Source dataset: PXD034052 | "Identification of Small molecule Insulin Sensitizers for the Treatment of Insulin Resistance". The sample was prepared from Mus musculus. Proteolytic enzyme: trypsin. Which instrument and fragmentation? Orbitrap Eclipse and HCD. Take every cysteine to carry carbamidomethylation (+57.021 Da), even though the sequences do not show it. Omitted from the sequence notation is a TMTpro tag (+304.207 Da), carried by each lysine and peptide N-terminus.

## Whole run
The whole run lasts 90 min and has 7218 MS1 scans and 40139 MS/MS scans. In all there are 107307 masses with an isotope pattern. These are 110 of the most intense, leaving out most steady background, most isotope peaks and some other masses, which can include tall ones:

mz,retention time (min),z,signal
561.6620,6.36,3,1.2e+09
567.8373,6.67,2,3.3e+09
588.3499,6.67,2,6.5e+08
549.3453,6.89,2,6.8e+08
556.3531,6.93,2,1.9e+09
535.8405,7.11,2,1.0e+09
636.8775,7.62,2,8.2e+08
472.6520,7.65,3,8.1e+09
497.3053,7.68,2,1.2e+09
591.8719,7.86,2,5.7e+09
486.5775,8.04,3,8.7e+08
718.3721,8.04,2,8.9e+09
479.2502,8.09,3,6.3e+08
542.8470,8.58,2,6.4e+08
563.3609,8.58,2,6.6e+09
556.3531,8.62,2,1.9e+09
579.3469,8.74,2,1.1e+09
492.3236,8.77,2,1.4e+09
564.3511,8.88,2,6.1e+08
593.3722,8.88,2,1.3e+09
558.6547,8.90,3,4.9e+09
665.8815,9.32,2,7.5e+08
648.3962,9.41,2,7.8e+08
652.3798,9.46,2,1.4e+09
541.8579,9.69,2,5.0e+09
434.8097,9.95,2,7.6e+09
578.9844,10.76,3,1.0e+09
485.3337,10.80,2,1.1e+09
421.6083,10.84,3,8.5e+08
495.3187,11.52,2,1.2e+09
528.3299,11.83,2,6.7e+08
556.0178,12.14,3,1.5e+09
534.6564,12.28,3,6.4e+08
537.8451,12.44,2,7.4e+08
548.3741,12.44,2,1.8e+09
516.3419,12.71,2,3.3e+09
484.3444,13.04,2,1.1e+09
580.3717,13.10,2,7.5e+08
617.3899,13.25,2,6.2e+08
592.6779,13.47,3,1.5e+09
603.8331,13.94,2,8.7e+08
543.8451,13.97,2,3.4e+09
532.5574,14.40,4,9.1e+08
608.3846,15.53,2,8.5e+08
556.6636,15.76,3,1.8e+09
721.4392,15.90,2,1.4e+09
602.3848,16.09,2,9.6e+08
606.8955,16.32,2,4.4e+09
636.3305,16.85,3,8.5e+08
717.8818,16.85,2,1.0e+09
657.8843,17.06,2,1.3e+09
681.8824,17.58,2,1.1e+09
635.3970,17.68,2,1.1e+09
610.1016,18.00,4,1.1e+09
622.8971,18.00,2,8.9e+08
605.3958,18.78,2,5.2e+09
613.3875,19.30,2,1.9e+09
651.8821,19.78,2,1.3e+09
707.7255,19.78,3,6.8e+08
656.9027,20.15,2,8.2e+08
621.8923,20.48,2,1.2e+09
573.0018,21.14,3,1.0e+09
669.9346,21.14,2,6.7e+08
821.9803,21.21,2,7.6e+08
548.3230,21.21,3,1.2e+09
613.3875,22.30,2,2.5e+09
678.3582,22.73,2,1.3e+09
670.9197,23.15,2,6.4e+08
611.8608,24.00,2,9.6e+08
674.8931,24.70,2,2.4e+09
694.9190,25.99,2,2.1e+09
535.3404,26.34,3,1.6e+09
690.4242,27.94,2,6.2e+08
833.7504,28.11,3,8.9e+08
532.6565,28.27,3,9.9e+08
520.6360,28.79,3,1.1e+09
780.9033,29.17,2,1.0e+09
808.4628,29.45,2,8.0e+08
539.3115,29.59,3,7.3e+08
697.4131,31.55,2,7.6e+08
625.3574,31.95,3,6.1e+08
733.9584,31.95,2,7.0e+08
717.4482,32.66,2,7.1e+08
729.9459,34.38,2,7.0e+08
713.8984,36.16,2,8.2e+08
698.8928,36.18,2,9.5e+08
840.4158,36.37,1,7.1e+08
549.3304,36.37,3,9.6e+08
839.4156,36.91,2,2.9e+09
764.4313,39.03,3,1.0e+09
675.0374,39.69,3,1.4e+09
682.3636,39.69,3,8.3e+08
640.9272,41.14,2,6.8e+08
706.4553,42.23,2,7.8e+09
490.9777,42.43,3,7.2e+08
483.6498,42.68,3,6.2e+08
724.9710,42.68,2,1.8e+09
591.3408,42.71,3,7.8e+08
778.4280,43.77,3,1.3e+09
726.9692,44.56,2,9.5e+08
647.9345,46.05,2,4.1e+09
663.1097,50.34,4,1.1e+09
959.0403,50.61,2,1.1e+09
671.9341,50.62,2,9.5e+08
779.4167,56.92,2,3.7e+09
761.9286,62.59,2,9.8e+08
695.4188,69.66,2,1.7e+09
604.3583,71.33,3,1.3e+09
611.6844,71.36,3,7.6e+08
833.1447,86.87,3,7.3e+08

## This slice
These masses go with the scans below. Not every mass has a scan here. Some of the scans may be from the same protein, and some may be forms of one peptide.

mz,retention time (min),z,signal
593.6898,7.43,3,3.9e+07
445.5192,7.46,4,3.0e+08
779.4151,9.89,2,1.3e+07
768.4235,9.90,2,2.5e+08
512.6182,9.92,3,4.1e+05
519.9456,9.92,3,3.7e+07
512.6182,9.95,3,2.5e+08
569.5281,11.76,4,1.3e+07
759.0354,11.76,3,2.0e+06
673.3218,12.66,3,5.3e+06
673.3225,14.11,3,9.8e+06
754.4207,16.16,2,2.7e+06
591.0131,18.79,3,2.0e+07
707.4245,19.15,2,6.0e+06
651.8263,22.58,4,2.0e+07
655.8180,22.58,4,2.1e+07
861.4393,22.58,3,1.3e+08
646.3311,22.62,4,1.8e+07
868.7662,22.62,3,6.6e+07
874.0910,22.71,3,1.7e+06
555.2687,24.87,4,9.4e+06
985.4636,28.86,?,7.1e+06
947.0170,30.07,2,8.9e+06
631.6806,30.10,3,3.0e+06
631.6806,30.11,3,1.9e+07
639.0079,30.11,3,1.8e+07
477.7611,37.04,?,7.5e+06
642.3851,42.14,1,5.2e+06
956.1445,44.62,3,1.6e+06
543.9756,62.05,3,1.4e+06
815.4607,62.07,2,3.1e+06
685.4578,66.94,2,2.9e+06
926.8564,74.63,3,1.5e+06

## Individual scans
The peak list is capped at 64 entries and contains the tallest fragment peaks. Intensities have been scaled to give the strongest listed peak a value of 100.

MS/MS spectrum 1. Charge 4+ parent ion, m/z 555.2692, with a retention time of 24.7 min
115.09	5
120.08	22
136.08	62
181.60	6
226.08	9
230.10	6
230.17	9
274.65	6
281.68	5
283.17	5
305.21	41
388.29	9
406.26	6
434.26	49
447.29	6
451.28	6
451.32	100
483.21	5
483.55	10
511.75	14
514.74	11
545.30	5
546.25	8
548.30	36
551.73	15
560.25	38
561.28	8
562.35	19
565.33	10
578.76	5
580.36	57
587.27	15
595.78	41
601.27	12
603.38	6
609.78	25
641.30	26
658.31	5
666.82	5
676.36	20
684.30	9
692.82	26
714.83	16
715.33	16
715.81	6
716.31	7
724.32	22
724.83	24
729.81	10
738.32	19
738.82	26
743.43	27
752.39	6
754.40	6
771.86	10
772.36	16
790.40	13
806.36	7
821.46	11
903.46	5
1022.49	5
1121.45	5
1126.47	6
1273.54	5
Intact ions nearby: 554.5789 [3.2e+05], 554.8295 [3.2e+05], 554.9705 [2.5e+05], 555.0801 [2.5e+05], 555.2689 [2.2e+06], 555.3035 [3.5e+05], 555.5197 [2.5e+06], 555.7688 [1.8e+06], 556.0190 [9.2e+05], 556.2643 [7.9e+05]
Peptide: none found

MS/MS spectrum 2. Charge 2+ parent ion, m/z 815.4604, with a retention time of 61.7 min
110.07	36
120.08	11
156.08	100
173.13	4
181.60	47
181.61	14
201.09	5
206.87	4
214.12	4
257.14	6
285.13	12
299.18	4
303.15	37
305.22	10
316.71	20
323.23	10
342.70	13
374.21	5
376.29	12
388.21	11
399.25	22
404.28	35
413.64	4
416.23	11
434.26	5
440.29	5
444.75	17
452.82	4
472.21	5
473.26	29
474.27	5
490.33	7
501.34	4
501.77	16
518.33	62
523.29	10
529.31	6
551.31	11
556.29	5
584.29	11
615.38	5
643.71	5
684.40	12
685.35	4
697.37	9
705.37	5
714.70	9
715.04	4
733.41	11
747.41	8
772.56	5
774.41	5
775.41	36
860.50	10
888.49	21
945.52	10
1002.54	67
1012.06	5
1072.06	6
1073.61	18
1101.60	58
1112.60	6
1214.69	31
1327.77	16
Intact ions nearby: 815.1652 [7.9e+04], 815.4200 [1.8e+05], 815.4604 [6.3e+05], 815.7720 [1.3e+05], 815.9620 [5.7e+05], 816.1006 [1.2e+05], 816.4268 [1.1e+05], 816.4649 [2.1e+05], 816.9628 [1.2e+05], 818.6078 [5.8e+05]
Peptide: VNPCIGGVILFH
Confidence in the match: almost certain, 99%
Alternatives: none close
Source protein: Fructose-bisphosphate aldolase A (Aldoa, P05064)
Peak annotations: 156.08 y1 +H | 303.15 y2 +F | 416.23 y3 +L | 529.31 y4 +I | 1112.60 y10 | 404.28 b1 +V | 518.33 b2 +N | 615.38 b3 +P | 775.41 b4 +C | 888.49 b5 +I | 945.52 b6 +G | 1002.54 b7 +G | 1101.60 b8 +V | 1214.69 b9 +I | 1327.77 b10 +L | 285.13 y2-18 | 376.29 a1 | 490.33 a2 | 747.41 a4 | 860.50 a5 | 1073.61 a8 | 214.12 internal-GGV | 584.29 internal-PCIGGV | 110.07 imm(H) | 120.08 imm(F) | 305.22 whole tag

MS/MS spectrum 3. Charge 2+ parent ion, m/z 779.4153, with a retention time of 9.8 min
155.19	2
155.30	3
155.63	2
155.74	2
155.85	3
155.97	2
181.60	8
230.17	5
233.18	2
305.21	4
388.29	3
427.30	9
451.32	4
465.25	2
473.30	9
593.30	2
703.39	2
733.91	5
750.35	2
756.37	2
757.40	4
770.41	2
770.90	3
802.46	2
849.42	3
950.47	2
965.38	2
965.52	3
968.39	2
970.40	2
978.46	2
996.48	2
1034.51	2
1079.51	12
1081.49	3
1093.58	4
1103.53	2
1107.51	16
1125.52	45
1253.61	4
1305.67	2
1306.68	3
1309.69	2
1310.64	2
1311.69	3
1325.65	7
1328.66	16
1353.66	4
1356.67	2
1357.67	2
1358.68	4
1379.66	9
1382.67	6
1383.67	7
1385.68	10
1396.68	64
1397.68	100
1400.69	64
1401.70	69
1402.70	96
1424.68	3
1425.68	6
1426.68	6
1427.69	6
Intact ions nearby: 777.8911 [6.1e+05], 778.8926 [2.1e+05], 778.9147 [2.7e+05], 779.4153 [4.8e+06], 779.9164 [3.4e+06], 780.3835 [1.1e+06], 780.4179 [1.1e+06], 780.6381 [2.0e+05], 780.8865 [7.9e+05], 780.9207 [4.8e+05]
Peptide: CQYVTEK, carrying a sodium ion in place of a proton (+21.982 Da) at an undetermined site
Confidence in the match: about even, 40%
Alternatives: none close
Source protein: Fructose-bisphosphate aldolase A (Aldoa, P05064) (or a close relative), if the peptide is right
Peak annotations: 451.32 y1 +K | 703.39 y3 +TE(na) | 802.46 y4 +V | 965.52 y5 +Y | 1093.58 y6 +Q | 465.25 b1 +C | 593.30 b2 +Q | 756.37 b3 +Y | 1107.51 b6 +VTE(na) | 1079.51 a6 | 770.41 prec-18^2+ | 770.90 prec-17^2+ | 305.21 whole tag

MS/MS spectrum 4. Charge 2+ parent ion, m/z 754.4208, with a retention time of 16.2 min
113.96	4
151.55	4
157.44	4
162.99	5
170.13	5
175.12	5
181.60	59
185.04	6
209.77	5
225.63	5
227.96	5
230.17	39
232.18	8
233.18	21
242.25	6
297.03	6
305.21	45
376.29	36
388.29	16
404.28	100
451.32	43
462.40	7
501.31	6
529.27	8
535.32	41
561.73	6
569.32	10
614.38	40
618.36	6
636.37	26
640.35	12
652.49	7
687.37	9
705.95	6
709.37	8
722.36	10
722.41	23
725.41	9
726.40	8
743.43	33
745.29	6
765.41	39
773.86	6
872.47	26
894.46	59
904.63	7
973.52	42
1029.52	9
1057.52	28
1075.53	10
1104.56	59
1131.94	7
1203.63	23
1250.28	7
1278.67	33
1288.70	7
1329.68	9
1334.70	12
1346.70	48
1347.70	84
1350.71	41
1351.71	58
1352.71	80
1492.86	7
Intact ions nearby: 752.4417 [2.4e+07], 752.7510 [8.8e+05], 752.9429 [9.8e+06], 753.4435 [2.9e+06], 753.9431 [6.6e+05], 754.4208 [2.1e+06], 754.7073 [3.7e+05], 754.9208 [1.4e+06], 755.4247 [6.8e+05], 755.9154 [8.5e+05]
Peptide: VMTEEYK
Confidence in the match: almost certain, 99%
Alternatives: none close
Source protein: Far upstream element-binding protein 1 (Fubp1, Q91WJ8)
Peak annotations: 451.32 y1 +K | 614.38 y2 +Y | 743.43 y3 +E | 872.47 y4 +E | 973.52 y5 +T | 1104.56 y6 +M | 404.28 b1 +V | 535.32 b2 +M | 636.37 b3 +T | 765.41 b4 +E | 894.46 b5 +E | 1057.52 b6 +Y | 725.41 y3-18 | 726.40 y3-17 | 618.36 b3-18 | 376.29 a1 | 1029.52 a6 | 305.21 whole tag

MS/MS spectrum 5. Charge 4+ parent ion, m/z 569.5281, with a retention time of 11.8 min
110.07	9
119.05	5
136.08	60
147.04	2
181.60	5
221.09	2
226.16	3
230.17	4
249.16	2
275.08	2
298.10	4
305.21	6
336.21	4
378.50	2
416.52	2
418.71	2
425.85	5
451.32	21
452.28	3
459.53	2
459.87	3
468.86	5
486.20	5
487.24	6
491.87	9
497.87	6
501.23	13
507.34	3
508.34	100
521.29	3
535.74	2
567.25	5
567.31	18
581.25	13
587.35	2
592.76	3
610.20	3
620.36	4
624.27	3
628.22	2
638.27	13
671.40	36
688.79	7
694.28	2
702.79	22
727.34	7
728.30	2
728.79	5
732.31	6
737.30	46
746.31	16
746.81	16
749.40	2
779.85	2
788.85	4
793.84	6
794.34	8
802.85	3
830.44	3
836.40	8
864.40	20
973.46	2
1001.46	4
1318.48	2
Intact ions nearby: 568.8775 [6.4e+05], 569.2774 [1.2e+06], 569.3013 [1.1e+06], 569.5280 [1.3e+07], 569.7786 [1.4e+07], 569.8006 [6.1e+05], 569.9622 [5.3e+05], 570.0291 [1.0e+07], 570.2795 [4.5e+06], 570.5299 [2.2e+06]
Peptide: FDCHHCNESLYGK
Confidence in the match: almost certain, 99%
Alternatives: none close
Source protein: Four and a half LIM domains protein 2 (Fhl2, O70433)
Peak annotations: 451.32 y1 +K | 226.16 y1^2+ | 508.34 y2 +G | 671.40 y3 +Y | 336.21 y3^2+ | 452.28 b1 +F | 567.31 b2 +D | 727.34 b3 +C | 864.40 b4 +H | 1001.46 b5 +H | 501.23 b5^2+ | 581.25 b6^2+ +C | 638.27 b7^2+ +N | 425.85 b7^3+ | 702.79 b8^2+ +E | 468.86 b8^3+ | 746.31 b9^2+ +S | 497.87 b9^3+ | 802.85 b10^2+ +L | 694.28 b8-17^2+ | 737.30 b9-18^2+ | 793.84 b10-18^2+ | 836.40 a4 | 973.46 a5 | 221.09 internal-YG | 275.08 internal-CN | 298.10 internal-CH | 110.07 imm(H) | 136.08 imm(Y) | 305.21 whole tag | 746.81 b9^2+ isotope | 794.34 b10-18^2+ isotope

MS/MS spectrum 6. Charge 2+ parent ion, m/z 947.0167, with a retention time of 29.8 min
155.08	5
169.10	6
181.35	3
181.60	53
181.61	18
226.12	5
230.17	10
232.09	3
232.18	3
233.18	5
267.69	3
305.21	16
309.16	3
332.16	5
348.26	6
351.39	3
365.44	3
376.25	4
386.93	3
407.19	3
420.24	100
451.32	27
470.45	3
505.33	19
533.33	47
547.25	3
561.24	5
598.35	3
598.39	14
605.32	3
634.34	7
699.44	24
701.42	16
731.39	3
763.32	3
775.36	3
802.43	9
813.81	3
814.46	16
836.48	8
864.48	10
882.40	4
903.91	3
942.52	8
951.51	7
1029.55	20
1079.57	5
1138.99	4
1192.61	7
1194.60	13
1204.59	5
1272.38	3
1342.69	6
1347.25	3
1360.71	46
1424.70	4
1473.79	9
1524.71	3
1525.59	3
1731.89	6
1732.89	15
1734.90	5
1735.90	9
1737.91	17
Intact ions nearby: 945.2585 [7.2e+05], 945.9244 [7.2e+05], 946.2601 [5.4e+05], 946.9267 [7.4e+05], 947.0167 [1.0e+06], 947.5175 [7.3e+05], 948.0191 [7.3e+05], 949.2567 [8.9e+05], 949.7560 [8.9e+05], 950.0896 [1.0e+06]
Peptide: DIPAYSQDTFK
Confidence in the match: almost certain, 99%
Alternatives: none close
Source protein: Dolichyl-diphosphooligosaccharide--protein glycosyltransferase subunit 1 (Rpn1, Q91YQ5)
Peak annotations: 451.32 y1 +K | 598.39 y2 +F | 699.44 y3 +T | 814.46 y4 +D | 942.52 y5 +Q | 1029.55 y6 +S | 1192.61 y7 +Y | 1360.71 y9 +PA | 1473.79 y10 +I | 420.24 b1 +D | 533.33 b2 +I | 701.42 b4 +PA | 864.48 b5 +Y | 951.51 b6 +S | 1079.57 b7 +Q | 1194.60 b8 +D | 1342.69 y9-18 | 1424.70 b10-18 | 505.33 a2 | 836.48 a5 | 169.10 internal-PA | 332.16 internal-PAY | 547.25 internal-PAYSQ | 305.21 whole tag

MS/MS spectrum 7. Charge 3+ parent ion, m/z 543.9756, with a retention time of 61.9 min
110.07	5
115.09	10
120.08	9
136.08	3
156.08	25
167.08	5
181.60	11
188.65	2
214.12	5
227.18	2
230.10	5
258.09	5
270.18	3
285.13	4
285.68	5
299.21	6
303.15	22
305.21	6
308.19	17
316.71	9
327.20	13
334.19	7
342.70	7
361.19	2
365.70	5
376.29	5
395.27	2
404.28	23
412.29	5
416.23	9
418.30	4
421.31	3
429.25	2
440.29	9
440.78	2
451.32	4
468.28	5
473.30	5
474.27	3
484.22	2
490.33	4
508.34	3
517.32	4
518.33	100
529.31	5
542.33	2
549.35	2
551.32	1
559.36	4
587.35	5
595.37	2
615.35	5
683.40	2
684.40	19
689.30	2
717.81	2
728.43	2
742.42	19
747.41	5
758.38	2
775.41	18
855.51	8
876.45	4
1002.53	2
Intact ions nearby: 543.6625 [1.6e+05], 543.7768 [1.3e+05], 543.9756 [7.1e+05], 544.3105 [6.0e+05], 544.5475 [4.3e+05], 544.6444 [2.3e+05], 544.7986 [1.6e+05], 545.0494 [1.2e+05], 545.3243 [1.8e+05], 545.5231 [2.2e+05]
Same neutral mass as scan 2, in a different charge state and at about the same time. Shared peaks include scan 2's b1, b2, b4, b7, y1, y2, y3 and y4.
Peptide: VNPCIGGVILFH
Confidence in the match: almost certain, 99%
Alternatives: none close
Source protein: Fructose-bisphosphate aldolase A (Aldoa, P05064)
Peak annotations: 156.08 y1 +H | 303.15 y2 +F | 416.23 y3 +L | 529.31 y4 +I | 742.42 y7 +GGV | 855.51 y8 +I | 404.28 b1 +V | 518.33 b2 +N | 775.41 b4 +PC | 1002.53 b7 +IGG | 285.13 y2-18 | 758.38 b4-17 | 376.29 a1 | 490.33 a2 | 747.41 a4 | 214.12 internal-GGV | 227.18 internal-IL | 230.10 internal-PC-28 | 258.09 internal-PC | 270.18 internal-GVI | 327.20 internal-IGGV | 110.07 imm(H) | 120.08 imm(F) | 305.21 whole tag

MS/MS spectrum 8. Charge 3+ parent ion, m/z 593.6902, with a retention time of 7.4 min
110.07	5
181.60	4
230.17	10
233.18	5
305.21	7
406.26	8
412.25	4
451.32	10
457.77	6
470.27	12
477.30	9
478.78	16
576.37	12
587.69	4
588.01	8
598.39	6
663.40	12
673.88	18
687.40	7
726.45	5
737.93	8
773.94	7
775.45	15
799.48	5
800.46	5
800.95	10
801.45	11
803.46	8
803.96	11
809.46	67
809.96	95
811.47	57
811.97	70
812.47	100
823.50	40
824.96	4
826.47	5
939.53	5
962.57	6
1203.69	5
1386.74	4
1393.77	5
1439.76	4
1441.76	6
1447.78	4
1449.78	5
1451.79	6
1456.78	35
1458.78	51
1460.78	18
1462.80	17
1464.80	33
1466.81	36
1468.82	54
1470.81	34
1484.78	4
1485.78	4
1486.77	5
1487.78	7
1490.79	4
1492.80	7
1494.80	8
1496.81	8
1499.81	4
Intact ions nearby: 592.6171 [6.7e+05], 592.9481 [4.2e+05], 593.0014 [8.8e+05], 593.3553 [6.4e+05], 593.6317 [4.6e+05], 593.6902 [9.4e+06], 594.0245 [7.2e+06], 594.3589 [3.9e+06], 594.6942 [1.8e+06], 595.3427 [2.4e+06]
Peptide: TAVSHRPGAFK
Confidence in the match: almost certain, 99%
Alternatives: none close
Source protein: Myeloid-derived growth factor (Mydgf, Q9CPT4)
Peak annotations: 451.32 y1 +K | 598.39 y2 +F | 726.45 y4 +GA | 823.50 y5 +P | 412.25 y5^2+ | 1203.69 y8 +SHR | 687.40 y10^2+ +AV | 406.26 b1 +T | 477.30 b2 +A | 576.37 b3 +V | 663.40 b4 +S | 800.46 b5 +H | 478.78 b6^2+ +R | 962.57 y6-17 | 939.53 b6-17 | 470.27 b6-17^2+ | 587.69 prec-18^3+ | 588.01 prec-17^3+ | 110.07 imm(H) | 305.21 whole tag

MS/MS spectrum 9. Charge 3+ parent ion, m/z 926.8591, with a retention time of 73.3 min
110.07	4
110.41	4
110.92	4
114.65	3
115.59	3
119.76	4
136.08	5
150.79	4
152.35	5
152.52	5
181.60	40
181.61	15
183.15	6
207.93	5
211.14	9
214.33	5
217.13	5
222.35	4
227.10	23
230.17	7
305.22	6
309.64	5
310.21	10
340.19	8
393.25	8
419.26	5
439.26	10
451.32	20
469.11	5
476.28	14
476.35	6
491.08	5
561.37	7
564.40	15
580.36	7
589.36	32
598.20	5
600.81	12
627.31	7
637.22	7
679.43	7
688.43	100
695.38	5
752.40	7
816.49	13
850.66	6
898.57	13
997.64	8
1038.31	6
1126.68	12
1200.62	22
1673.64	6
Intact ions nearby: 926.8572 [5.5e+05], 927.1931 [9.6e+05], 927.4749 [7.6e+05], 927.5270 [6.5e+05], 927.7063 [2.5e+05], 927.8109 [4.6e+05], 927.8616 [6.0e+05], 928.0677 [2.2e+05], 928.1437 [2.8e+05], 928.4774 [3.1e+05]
Peptide: NGIVPIVEPEILPDGDHDLK
Confidence in the match: almost certain, 99%
Alternatives: none close
Source protein: Fructose-bisphosphate aldolase A (Aldoa, P05064) (or a close relative)
Peak annotations: 451.32 y1 +K | 564.40 y2 +L | 679.43 y3 +D | 816.49 y4 +H | 1200.62 y8 | 600.81 y8^2+ | 419.26 b1 +N | 476.28 b2 +G | 589.36 b3 +I | 688.43 b4 +V | 898.57 b6 +PI | 997.64 b7 +V | 1126.68 b8 +E | 561.37 a3 | 183.15 internal-PI-28 | 211.14 internal-PI | 227.10 internal-EP | 310.21 internal-IVP | 340.19 internal-PEI | 439.26 internal-PIVE | 637.22 internal-PDGDHD | 110.07 imm(H) | 305.22 whole tag

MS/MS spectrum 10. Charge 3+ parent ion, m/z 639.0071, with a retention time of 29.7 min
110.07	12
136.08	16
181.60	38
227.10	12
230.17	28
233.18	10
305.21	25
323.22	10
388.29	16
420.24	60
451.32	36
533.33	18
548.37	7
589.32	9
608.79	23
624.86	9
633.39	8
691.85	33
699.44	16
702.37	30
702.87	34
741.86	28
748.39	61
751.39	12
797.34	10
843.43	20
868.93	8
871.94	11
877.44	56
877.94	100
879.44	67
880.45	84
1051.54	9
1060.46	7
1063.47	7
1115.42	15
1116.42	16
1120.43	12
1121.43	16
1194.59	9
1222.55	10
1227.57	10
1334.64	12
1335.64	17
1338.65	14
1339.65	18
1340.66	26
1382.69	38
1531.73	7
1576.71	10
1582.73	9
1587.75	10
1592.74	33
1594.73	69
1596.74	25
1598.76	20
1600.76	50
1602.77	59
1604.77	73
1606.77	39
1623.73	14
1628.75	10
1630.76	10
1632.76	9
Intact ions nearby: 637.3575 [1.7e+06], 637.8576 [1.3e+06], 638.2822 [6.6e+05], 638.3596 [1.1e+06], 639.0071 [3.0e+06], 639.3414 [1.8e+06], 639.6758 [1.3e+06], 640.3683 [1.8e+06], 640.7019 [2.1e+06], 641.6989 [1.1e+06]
Compared with scan 6, this peptide measures about 21.98 Da heavier. Recurring here: scan 6's b1, b2, y1 and y3. Moved by the same mass: scan 6's y6 to 1051.54, y9 to 1382.69.
Peptide: DIPAYSQDTFK, carrying a sodium ion in place of a proton (+21.982 Da) at an undetermined site
Confidence in the match: highly likely, 90%
Alternatives: none close
Source protein: Dolichyl-diphosphooligosaccharide--protein glycosyltransferase subunit 1 (Rpn1, Q91YQ5)
Peak annotations: 451.32 y1 +K | 699.44 y3 +TF | 1051.54 y6 +SQD(na) | 1382.69 y9 +PAY | 691.85 y9^2+ | 748.39 y10^2+ +I | 420.24 b1 +D | 533.33 b2 +I | 136.08 imm(Y) | 305.21 whole tag

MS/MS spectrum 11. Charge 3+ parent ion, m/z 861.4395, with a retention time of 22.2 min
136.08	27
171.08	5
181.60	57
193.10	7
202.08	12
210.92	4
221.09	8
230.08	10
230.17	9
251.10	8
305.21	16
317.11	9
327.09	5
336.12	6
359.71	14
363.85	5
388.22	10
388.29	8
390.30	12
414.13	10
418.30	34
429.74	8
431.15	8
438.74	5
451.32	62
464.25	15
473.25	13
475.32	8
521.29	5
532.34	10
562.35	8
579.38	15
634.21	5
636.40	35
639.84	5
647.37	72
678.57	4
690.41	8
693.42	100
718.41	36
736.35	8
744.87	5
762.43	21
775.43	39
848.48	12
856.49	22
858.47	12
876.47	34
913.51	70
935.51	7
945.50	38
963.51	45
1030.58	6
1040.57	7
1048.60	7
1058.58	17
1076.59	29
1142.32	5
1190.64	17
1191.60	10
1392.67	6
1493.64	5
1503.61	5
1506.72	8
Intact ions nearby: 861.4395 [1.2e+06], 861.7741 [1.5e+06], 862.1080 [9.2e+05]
Peptide: IGGDAGTSLNSNDYGYGGQK
Confidence in the match: almost certain, 99%
Alternatives: none close
Source protein: Far upstream element-binding protein 1 (Fubp1, Q91WJ8)
Peak annotations: 451.32 y1 +K | 579.38 y2 +Q | 636.40 y3 +G | 693.42 y4 +G | 856.49 y5 +Y | 913.51 y6 +G | 1191.60 y8 +DY | 1392.67 y10 +SN | 418.30 b1 +I | 475.32 b2 +G | 532.34 b3 +G | 647.37 b4 +D | 718.41 b5 +A | 775.43 b6 +G | 876.47 b7 +T | 963.51 b8 +S | 1076.59 b9 +L | 1190.64 b10 +N | 562.35 y2-17 | 858.47 b7-18 | 945.50 b8-18 | 1058.58 b9-18 | 390.30 a1 | 690.41 a5 | 848.48 a7 | 935.51 a8 | 1048.60 a9 | 193.10 internal-YG-28 | 202.08 internal-NS | 221.09 internal-YG | 230.08 internal-ND | 317.11 internal-SND | 336.12 internal-DYG | 431.15 internal-NSND | 136.08 imm(Y) | 305.21 whole tag

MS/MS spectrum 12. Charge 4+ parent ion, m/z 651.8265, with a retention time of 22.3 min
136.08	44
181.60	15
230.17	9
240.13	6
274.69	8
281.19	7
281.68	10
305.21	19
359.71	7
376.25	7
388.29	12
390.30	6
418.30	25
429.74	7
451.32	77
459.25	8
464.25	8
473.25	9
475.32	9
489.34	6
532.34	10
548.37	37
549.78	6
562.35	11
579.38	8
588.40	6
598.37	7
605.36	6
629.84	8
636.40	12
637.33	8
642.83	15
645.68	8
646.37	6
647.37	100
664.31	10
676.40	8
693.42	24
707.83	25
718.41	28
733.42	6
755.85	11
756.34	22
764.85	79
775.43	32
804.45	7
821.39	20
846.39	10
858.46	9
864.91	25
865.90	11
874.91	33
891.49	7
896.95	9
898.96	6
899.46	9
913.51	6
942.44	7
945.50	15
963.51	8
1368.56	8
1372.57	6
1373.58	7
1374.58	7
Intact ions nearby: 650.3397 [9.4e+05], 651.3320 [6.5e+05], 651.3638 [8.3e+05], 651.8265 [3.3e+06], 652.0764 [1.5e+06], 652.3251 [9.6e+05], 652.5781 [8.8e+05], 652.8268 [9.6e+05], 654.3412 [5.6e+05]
Compared with scan 11, the neutral mass is about 21.98 Da heavier. The peaks in common include that scan's b5, b6, b8, y1, y2, y3, y4 and y6.
Peptide: IGGDAGTSLNSNDYGYGGQK with a sodium ion in place of a proton (+21.982 Da); the site is not settled
Confidence in the match: highly likely, 90%
Alternatives: none close
Source protein: Far upstream element-binding protein 1 (Fubp1, Q91WJ8)
Peak annotations: 451.32 y1 +K | 579.38 y2 +Q | 636.40 y3 +G | 693.42 y4 +G | 913.51 y6 +GY | 664.31 y9^2+ +ND(na)Y | 707.83 y10^2+ +S | 764.85 y11^2+ +N | 821.39 y12^2+ +L | 864.91 y13^2+ +S | 418.30 b1 +I | 475.32 b2 +G | 532.34 b3 +G | 647.37 b4 +D | 718.41 b5 +A | 775.43 b6 +G | 963.51 b8 +TS | 562.35 y2-17 | 281.68 y2-17^2+ | 676.40 y4-17 | 755.85 y11-18^2+ | 756.34 y11-17^2+ | 858.46 b7-18 | 945.50 b8-18 | 390.30 a1 | 136.08 imm(Y) | 305.21 whole tag

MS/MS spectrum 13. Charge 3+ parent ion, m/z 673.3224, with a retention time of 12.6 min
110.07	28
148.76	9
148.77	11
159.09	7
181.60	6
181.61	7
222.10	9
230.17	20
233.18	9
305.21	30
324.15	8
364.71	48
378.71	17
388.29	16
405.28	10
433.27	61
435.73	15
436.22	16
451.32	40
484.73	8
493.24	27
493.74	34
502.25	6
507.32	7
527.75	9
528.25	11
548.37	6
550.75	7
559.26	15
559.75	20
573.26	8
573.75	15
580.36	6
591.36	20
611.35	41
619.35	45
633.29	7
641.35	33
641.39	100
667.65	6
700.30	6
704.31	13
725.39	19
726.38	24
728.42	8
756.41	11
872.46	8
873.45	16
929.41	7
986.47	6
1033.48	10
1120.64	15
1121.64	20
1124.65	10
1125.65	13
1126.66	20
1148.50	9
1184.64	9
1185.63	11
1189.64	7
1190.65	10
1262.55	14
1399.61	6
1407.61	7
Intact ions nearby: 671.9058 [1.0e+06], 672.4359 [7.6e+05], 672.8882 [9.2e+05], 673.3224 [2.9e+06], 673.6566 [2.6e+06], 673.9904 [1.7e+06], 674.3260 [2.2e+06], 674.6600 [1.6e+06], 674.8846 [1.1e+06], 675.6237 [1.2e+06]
Peptide: QWHNDCFN(deam)CK
Confidence in the match: highly likely, 90%
Alternatives: QWHN(deam)DCFNCK (less likely, 10%)
Source protein: Four and a half LIM domains protein 2 (Fhl2, O70433)
Peak annotations under the best match: 451.32 y1 +K | 611.35 y2 +C | 726.38 y3 +N(deam) | 873.45 y4 +F | 1033.48 y5 +C | 1148.50 y6 +D | 1262.55 y7 +N | 1399.61 y8 +H | 700.30 y8^2+ | 433.27 b1 +Q | 619.35 b2 +W | 756.41 b3 +H | 378.71 b3^2+ | 435.73 b4^2+ +N | 493.24 b5^2+ +D | 573.26 b6^2+ +C | 1407.61 b8 +FN(deam) | 704.31 b8^2+ | 484.73 b5-17^2+ | 405.28 a1 | 591.36 a2 | 728.42 a3 | 667.65 prec-17^3+ | 324.15 internal-WH | 110.07 imm(H) | 159.09 imm(W) | 305.21 whole tag

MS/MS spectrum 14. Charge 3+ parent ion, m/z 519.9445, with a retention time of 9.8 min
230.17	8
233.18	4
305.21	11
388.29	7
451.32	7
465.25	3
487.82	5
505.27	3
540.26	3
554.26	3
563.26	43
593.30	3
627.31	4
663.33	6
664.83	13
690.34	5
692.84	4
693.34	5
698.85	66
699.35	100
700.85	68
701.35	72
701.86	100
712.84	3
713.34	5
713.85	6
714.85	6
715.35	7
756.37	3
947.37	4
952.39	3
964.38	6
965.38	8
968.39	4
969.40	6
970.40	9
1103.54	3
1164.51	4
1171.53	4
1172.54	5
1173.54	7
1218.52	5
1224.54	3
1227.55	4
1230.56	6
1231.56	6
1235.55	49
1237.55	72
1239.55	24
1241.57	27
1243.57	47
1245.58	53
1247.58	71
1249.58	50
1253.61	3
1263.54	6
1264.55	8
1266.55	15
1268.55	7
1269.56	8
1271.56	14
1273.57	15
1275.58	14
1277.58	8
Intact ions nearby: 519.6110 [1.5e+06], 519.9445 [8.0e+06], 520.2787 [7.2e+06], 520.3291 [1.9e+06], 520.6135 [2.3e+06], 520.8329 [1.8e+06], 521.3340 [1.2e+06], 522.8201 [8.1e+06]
Peptide: unknown

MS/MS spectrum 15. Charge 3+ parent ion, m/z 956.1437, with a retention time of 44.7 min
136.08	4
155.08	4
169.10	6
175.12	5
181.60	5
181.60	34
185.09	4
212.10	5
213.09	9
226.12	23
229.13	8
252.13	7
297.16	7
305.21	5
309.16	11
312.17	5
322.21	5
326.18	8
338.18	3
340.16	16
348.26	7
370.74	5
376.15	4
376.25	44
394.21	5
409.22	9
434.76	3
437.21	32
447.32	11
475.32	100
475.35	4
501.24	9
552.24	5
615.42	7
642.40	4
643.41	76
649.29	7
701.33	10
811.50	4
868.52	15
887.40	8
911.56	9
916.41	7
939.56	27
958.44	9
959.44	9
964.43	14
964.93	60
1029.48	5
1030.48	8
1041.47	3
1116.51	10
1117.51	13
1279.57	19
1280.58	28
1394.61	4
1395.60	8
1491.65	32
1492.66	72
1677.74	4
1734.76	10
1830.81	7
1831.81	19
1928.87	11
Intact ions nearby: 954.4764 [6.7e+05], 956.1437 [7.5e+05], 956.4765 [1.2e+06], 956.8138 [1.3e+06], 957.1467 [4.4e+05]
Peptide: AVPAPAGAPPGGQPDYSAAWAEYYR
Confidence in the match: almost certain, 99%
Alternatives: none close
Source protein: Far upstream element-binding protein 1 (Fubp1, Q91WJ8)
Peak annotations: 175.12 y1 +R | 338.18 y2 +Y | 501.24 y3 +Y | 701.33 y5 +AE | 887.40 y6 +W | 958.44 y7 +A | 1029.48 y8 +A | 1116.51 y9 +S | 1279.57 y10 +Y | 1394.61 y11 +D | 1491.65 y12 +P | 1830.81 y16 | 964.43 y17^2+ +P | 376.25 b1 +A | 475.32 b2 +V | 643.41 b4 +PA | 811.50 b6 +PA | 868.52 b7 +G | 939.56 b8 +A | 348.26 a1 | 447.32 a2 | 615.42 a4 | 911.56 a8 | 155.08 internal-PG | 169.10 internal-PA | 185.09 internal-PD-28 | 212.10 internal-PGG | 213.09 internal-PD | 226.12 internal-QP | 252.13 internal-PPG | 297.16 internal-APAG | 309.16 internal-PPGG | 340.16 internal-PGGQ | 376.15 internal-PDY | 394.21 internal-PAPAG | 437.21 internal-PPGGQ | 552.24 internal-PGGQPD | 136.08 imm(Y) | 305.21 whole tag | 959.44 y7 isotope | 1117.51 y9 isotope | 1280.58 y10 isotope

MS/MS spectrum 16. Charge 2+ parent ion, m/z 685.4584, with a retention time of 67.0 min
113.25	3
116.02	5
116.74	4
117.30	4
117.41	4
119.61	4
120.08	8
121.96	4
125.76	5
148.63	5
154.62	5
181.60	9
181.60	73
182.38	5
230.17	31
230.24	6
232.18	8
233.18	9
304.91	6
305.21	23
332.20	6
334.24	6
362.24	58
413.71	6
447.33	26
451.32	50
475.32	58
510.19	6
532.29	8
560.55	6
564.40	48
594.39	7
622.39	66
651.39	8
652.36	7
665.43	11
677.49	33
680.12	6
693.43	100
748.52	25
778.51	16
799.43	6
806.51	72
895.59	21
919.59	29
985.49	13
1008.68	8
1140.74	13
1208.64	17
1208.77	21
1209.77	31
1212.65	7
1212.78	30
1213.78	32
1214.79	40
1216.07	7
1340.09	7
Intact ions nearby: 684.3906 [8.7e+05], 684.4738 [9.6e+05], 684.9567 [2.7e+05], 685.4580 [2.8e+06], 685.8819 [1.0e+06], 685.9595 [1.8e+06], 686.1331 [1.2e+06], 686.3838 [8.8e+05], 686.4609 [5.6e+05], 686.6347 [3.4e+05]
Peptide: GLFALLK
Confidence in the match: about even, 50%
Alternatives: GIFAIIK (about even, 50%)
Source protein: Alpha-tocopherol transfer protein-like (Ttpal, Q9D3D0) (or a close relative)
Peak annotations under the best match: 451.32 y1 +K | 564.40 y2 +L | 677.49 y3 +L | 748.52 y4 +A | 895.59 y5 +F | 1008.68 y6 +L | 362.24 b1 +G | 475.32 b2 +L | 622.39 b3 +F | 693.43 b4 +A | 806.51 b5 +L | 919.59 b6 +L | 334.24 a1 | 447.33 a2 | 594.39 a3 | 665.43 a4 | 778.51 a5 | 332.20 internal-LFA | 120.08 imm(F) | 305.21 whole tag

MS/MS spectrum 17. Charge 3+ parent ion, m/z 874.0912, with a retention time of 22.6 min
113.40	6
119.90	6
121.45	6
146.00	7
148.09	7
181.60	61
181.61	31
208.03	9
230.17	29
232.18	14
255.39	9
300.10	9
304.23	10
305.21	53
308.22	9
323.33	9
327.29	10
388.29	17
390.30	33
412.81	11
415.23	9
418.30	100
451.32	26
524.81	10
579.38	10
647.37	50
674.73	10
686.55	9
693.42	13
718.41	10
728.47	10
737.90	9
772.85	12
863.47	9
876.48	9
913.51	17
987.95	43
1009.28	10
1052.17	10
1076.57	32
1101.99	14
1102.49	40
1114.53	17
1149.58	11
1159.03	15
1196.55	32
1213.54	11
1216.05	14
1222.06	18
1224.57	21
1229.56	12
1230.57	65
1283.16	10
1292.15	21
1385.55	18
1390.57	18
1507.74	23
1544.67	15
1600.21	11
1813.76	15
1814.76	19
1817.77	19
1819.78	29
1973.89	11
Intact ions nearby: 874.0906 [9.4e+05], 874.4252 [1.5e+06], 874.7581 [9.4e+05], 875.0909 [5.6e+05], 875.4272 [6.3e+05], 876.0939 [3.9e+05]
Compared with scan 11, this peptide measures about 37.96 Da heavier. Shared peaks include scan 11's b1, b4, b5, b7, y1, y2, y4 and y6. Shifted by that mass: that scan's y8 to 1229.56.
Peptide: IGGDAGTSLNSNDYGYGGQK and a potassium ion in place of a proton (+37.956 Da), position not fixed by the fragments
Confidence in the match: highly likely, 90%
Alternatives: none close
Source protein: Far upstream element-binding protein 1 (Fubp1, Q91WJ8)
Peak annotations: 451.32 y1 +K | 579.38 y2 +Q | 693.42 y4 +GG | 913.51 y6 +GY | 1229.56 y8 +D(k)Y | 772.85 y11^2+ +NSN | 1973.89 y16 | 1101.99 y19^2+ +GGD | 418.30 b1 +I | 647.37 b4 +GGD | 718.41 b5 +A | 876.48 b7 +GT | 390.30 a1 | 305.21 whole tag

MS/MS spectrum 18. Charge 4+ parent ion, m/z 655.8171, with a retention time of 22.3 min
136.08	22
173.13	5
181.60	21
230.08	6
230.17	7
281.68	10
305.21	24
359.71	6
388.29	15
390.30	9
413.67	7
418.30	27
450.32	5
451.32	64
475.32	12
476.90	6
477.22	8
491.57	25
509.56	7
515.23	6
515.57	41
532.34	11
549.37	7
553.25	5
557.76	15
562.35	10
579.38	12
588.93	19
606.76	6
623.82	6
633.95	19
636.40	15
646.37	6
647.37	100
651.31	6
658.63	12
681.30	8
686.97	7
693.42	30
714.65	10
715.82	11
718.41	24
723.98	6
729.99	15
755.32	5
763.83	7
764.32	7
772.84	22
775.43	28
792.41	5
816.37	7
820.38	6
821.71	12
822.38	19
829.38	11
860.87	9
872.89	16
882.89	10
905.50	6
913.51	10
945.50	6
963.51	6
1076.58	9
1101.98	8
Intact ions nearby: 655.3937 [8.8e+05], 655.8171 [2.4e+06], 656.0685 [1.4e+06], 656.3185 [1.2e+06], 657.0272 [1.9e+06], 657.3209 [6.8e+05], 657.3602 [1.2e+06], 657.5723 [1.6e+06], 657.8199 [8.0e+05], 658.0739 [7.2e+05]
Relative to scan 11, this peptide measures about 37.94 Da heavier. Shared peaks include scan 11's b5, b6, b8, y1, y2, y3, y4 and y6.
Peptide: IGGDAGTSLNSNDYGYGGQK, carrying a calcium ion in place of two protons (+37.947 Da) at an undetermined site
Confidence in the match: highly likely, 90%
Alternatives: none close
Source protein: Far upstream element-binding protein 1 (Fubp1, Q91WJ8)
Peak annotations: 451.32 y1 +K | 579.38 y2 +Q | 636.40 y3 +G | 693.42 y4 +G | 913.51 y6 +GY | 715.82 y10^2+ | 772.84 y11^2+ +N | 829.38 y12^2+ +L | 872.89 y13^2+ +S | 1101.98 y19^2+ | 418.30 b1 +I | 475.32 b2 +G | 532.34 b3 +G | 647.37 b4 +D | 718.41 b5 +A | 775.43 b6 +G | 963.51 b8 +TS | 562.35 y2-17 | 281.68 y2-17^2+ | 606.76 y8-17^2+ | 763.83 y11-18^2+ | 764.32 y11-17^2+ | 820.38 y12-18^2+ | 945.50 b8-18 | 390.30 a1 | 651.31 prec-18^4+ | 230.08 internal-GGD | 136.08 imm(Y) | 305.21 whole tag

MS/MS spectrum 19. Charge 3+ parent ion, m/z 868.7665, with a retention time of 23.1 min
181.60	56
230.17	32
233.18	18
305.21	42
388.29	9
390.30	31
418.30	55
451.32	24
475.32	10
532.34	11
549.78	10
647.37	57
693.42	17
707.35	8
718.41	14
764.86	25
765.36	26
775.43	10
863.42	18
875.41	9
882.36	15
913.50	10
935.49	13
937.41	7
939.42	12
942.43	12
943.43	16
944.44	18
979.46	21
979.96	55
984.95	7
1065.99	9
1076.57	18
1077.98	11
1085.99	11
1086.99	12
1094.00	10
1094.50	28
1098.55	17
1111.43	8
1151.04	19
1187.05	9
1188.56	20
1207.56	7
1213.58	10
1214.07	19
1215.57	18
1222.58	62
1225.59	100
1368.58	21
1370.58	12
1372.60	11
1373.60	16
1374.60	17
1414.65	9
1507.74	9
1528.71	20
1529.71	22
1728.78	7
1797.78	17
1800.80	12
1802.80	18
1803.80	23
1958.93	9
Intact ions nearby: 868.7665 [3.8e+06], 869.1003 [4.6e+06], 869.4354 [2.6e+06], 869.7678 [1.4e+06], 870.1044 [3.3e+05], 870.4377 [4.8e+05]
Peptide: unassigned

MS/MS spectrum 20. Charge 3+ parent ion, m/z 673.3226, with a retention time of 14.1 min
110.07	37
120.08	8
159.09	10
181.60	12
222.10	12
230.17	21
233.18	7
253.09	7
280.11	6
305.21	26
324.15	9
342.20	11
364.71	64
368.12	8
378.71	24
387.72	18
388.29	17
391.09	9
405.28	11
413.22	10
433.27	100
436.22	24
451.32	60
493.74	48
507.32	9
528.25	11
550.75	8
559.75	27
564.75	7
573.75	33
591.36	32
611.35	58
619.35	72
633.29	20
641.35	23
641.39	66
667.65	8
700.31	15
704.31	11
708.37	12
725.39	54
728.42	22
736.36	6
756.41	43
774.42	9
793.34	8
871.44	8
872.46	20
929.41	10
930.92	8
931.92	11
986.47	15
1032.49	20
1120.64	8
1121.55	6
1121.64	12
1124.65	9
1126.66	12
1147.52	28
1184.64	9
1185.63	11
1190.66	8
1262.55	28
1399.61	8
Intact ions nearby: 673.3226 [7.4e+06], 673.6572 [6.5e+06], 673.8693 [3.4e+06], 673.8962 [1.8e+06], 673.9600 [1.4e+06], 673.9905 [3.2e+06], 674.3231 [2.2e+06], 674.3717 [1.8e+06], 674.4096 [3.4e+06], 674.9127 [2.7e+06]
Same precursor as scan 13. A modification may sit on another residue here, which would move the fragments between the two sites. Shared peaks include scan 13's b3, b3^2+, b8^2+, y1, y2, y7, y8 and y8^2+.
Peptide: QWHN(deam)DCFNCK
Confidence in the match: almost certain, 99%
Alternatives: none close
Source protein: Four and a half LIM domains protein 2 (Fhl2, O70433)
Peak annotations: 451.32 y1 +K | 611.35 y2 +C | 725.39 y3 +N | 872.46 y4 +F | 1032.49 y5 +C | 1147.52 y6 +D | 1262.55 y7 +N(deam) | 1399.61 y8 +H | 700.31 y8^2+ | 793.34 y9^2+ +W | 433.27 b1 +Q | 619.35 b2 +W | 756.41 b3 +H | 378.71 b3^2+ | 871.44 b4 +N(deam) | 436.22 b4^2+ | 986.47 b5 +D | 493.74 b5^2+ | 573.75 b6^2+ +C | 704.31 b8^2+ +FN | 708.37 y3-17 | 564.75 b6-18^2+ | 405.28 a1 | 591.36 a2 | 728.42 a3 | 667.65 prec-17^3+ | 253.09 internal-HN(deam) | 324.15 internal-WH | 368.12 internal-HN(deam)D | 391.09 internal-N(deam)DC | 110.07 imm(H) | 120.08 imm(F) | 159.09 imm(W) | 305.21 whole tag

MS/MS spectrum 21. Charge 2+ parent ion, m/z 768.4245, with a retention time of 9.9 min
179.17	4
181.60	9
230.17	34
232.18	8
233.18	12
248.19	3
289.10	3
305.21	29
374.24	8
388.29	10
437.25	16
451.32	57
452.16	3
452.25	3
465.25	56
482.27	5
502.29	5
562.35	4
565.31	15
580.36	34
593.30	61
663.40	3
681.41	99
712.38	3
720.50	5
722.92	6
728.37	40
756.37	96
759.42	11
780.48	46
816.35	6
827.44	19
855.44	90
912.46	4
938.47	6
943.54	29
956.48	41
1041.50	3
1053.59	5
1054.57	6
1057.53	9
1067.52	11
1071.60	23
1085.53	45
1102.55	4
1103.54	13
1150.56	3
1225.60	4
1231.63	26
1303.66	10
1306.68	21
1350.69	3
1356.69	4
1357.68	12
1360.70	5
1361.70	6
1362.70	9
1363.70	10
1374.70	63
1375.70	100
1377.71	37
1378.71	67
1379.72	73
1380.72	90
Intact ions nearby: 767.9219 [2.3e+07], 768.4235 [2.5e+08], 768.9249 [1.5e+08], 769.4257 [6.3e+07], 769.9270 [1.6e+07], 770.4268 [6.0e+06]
Peptide: CQYVTEK
Confidence in the match: almost certain, 99%
Alternatives: none close
Source protein: Fructose-bisphosphate aldolase A (Aldoa, P05064) (or a close relative)
Peak annotations: 451.32 y1 +K | 580.36 y2 +E | 681.41 y3 +T | 780.48 y4 +V | 943.54 y5 +Y | 1071.60 y6 +Q | 465.25 b1 +C | 593.30 b2 +Q | 756.37 b3 +Y | 855.44 b4 +V | 956.48 b5 +T | 1085.53 b6 +E | 562.35 y2-18 | 663.40 y3-18 | 1053.59 y6-18 | 1054.57 y6-17 | 938.47 b5-18 | 1067.52 b6-18 | 437.25 a1 | 565.31 a2 | 728.37 a3 | 827.44 a4 | 1057.53 a6 | 759.42 prec-18^2+ | 305.21 whole tag

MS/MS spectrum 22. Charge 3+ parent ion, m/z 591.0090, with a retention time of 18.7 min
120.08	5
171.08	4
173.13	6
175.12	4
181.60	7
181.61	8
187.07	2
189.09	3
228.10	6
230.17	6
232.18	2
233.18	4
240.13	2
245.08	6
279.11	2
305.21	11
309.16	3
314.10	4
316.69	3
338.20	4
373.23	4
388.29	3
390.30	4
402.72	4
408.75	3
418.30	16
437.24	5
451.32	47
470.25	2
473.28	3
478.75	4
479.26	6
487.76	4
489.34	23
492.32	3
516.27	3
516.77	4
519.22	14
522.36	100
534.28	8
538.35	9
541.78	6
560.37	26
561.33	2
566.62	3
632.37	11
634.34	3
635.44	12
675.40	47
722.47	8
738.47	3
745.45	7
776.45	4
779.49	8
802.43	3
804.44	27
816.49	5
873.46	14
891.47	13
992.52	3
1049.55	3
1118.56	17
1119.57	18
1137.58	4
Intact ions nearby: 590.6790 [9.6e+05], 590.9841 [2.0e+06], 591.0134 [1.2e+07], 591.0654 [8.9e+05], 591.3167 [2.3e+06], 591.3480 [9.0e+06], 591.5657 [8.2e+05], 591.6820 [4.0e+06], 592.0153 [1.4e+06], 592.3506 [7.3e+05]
Peptide: LAADESTGSIAK
Confidence in the match: almost certain, 99%
Alternatives: none close
Source protein: Fructose-bisphosphate aldolase A (Aldoa, P05064)
Peak annotations: 451.32 y1 +K | 522.36 y2 +A | 635.44 y3 +I | 722.47 y4 +S | 779.49 y5 +G | 418.30 b1 +L | 489.34 b2 +A | 560.37 b3 +A | 675.40 b4 +D | 804.44 b5 +E | 891.47 b6 +S | 992.52 b7 +T | 1049.55 b8 +G | 873.46 b6-18 | 1118.56 b9-18 | 390.30 a1 | 776.45 a5 | 171.08 internal-ST-18 | 187.07 internal-AD | 189.09 internal-ST | 245.08 internal-DE | 305.21 whole tag | 1119.57 b9-18 isotope

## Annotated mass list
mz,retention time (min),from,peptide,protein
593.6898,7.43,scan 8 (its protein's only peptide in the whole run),TAVSHRPGAFK,Mydgf (rests on one peptide)
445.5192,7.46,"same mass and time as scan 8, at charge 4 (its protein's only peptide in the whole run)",TAVSHRPGAFK,Mydgf (rests on one peptide)
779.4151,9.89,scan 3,CQYVTEK with a sodium ion in place of a proton (+21.982 Da) (unlocalised) (only a guess),"Aldoa (or a close relative), if the peptide is right"
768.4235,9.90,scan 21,CQYVTEK,Aldoa (or a close relative)
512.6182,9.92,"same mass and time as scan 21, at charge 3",CQYVTEK,Aldoa (or a close relative)
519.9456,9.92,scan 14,no label,-
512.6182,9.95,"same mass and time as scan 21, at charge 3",CQYVTEK,Aldoa (or a close relative)
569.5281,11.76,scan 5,FDCHHCNESLYGK,Fhl2
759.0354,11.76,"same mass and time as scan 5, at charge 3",FDCHHCNESLYGK,Fhl2
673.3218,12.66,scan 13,QWHNDCFN(deam)CK (site uncertain),Fhl2
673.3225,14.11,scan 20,QWHN(deam)DCFNCK,Fhl2
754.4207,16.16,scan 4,VMTEEYK,Fubp1
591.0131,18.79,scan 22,LAADESTGSIAK,Aldoa
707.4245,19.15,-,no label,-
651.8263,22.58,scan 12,IGGDAGTSLNSNDYGYGGQK + a sodium ion in place of a proton (+21.982 Da) (site open),Fubp1
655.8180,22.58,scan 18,IGGDAGTSLNSNDYGYGGQK with a calcium ion in place of two protons (+37.947 Da) (unlocalised),Fubp1
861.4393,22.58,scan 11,IGGDAGTSLNSNDYGYGGQK,Fubp1
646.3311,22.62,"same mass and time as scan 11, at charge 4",IGGDAGTSLNSNDYGYGGQK,Fubp1
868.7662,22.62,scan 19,no label,-
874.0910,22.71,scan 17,IGGDAGTSLNSNDYGYGGQK with a potassium ion in place of a proton (+37.956 Da); the site is not settled,Fubp1
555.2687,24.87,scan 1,no label,-
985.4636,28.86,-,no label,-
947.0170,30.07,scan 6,DIPAYSQDTFK,Rpn1
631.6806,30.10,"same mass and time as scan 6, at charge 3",DIPAYSQDTFK,Rpn1
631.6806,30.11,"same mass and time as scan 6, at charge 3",DIPAYSQDTFK,Rpn1
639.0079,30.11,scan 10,DIPAYSQDTFK + a sodium ion in place of a proton (+21.982 Da) (site open),Rpn1
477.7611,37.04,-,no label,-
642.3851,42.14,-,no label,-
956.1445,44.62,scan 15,AVPAPAGAPPGGQPDYSAAWAEYYR,Fubp1
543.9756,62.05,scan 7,VNPCIGGVILFH,Aldoa
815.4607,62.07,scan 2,VNPCIGGVILFH,Aldoa
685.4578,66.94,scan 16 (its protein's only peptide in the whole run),GLFALLK (I or L uncertain),Ttpal (or a close relative) (rests on one peptide)
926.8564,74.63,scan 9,NGIVPIVEPEILPDGDHDLK,Aldoa (or a close relative)

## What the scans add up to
- Scans 2, 7, 9, 21 and 22: 4 peptides of Fructose-bisphosphate aldolase A (Aldoa, P05064). These scans cover residues 31-42, 70-81, 181-200 and 202-208 of its 364 residues. 2 of the peptides could also come from a close relative. Scan 3 may belong here too.
- Scans 4, 11, 12, 15, 17 and 18: 3 peptides of Far upstream element-binding protein 1 (Fubp1, Q91WJ8). These scans cover residues 41-60, 96-102 and 592-616 of its 651 residues.
- Scans 5, 13 and 20: 2 peptides of Four and a half LIM domains protein 2 (Fhl2, O70433). These scans cover residues 5-17 and 243-252 of its 279 residues.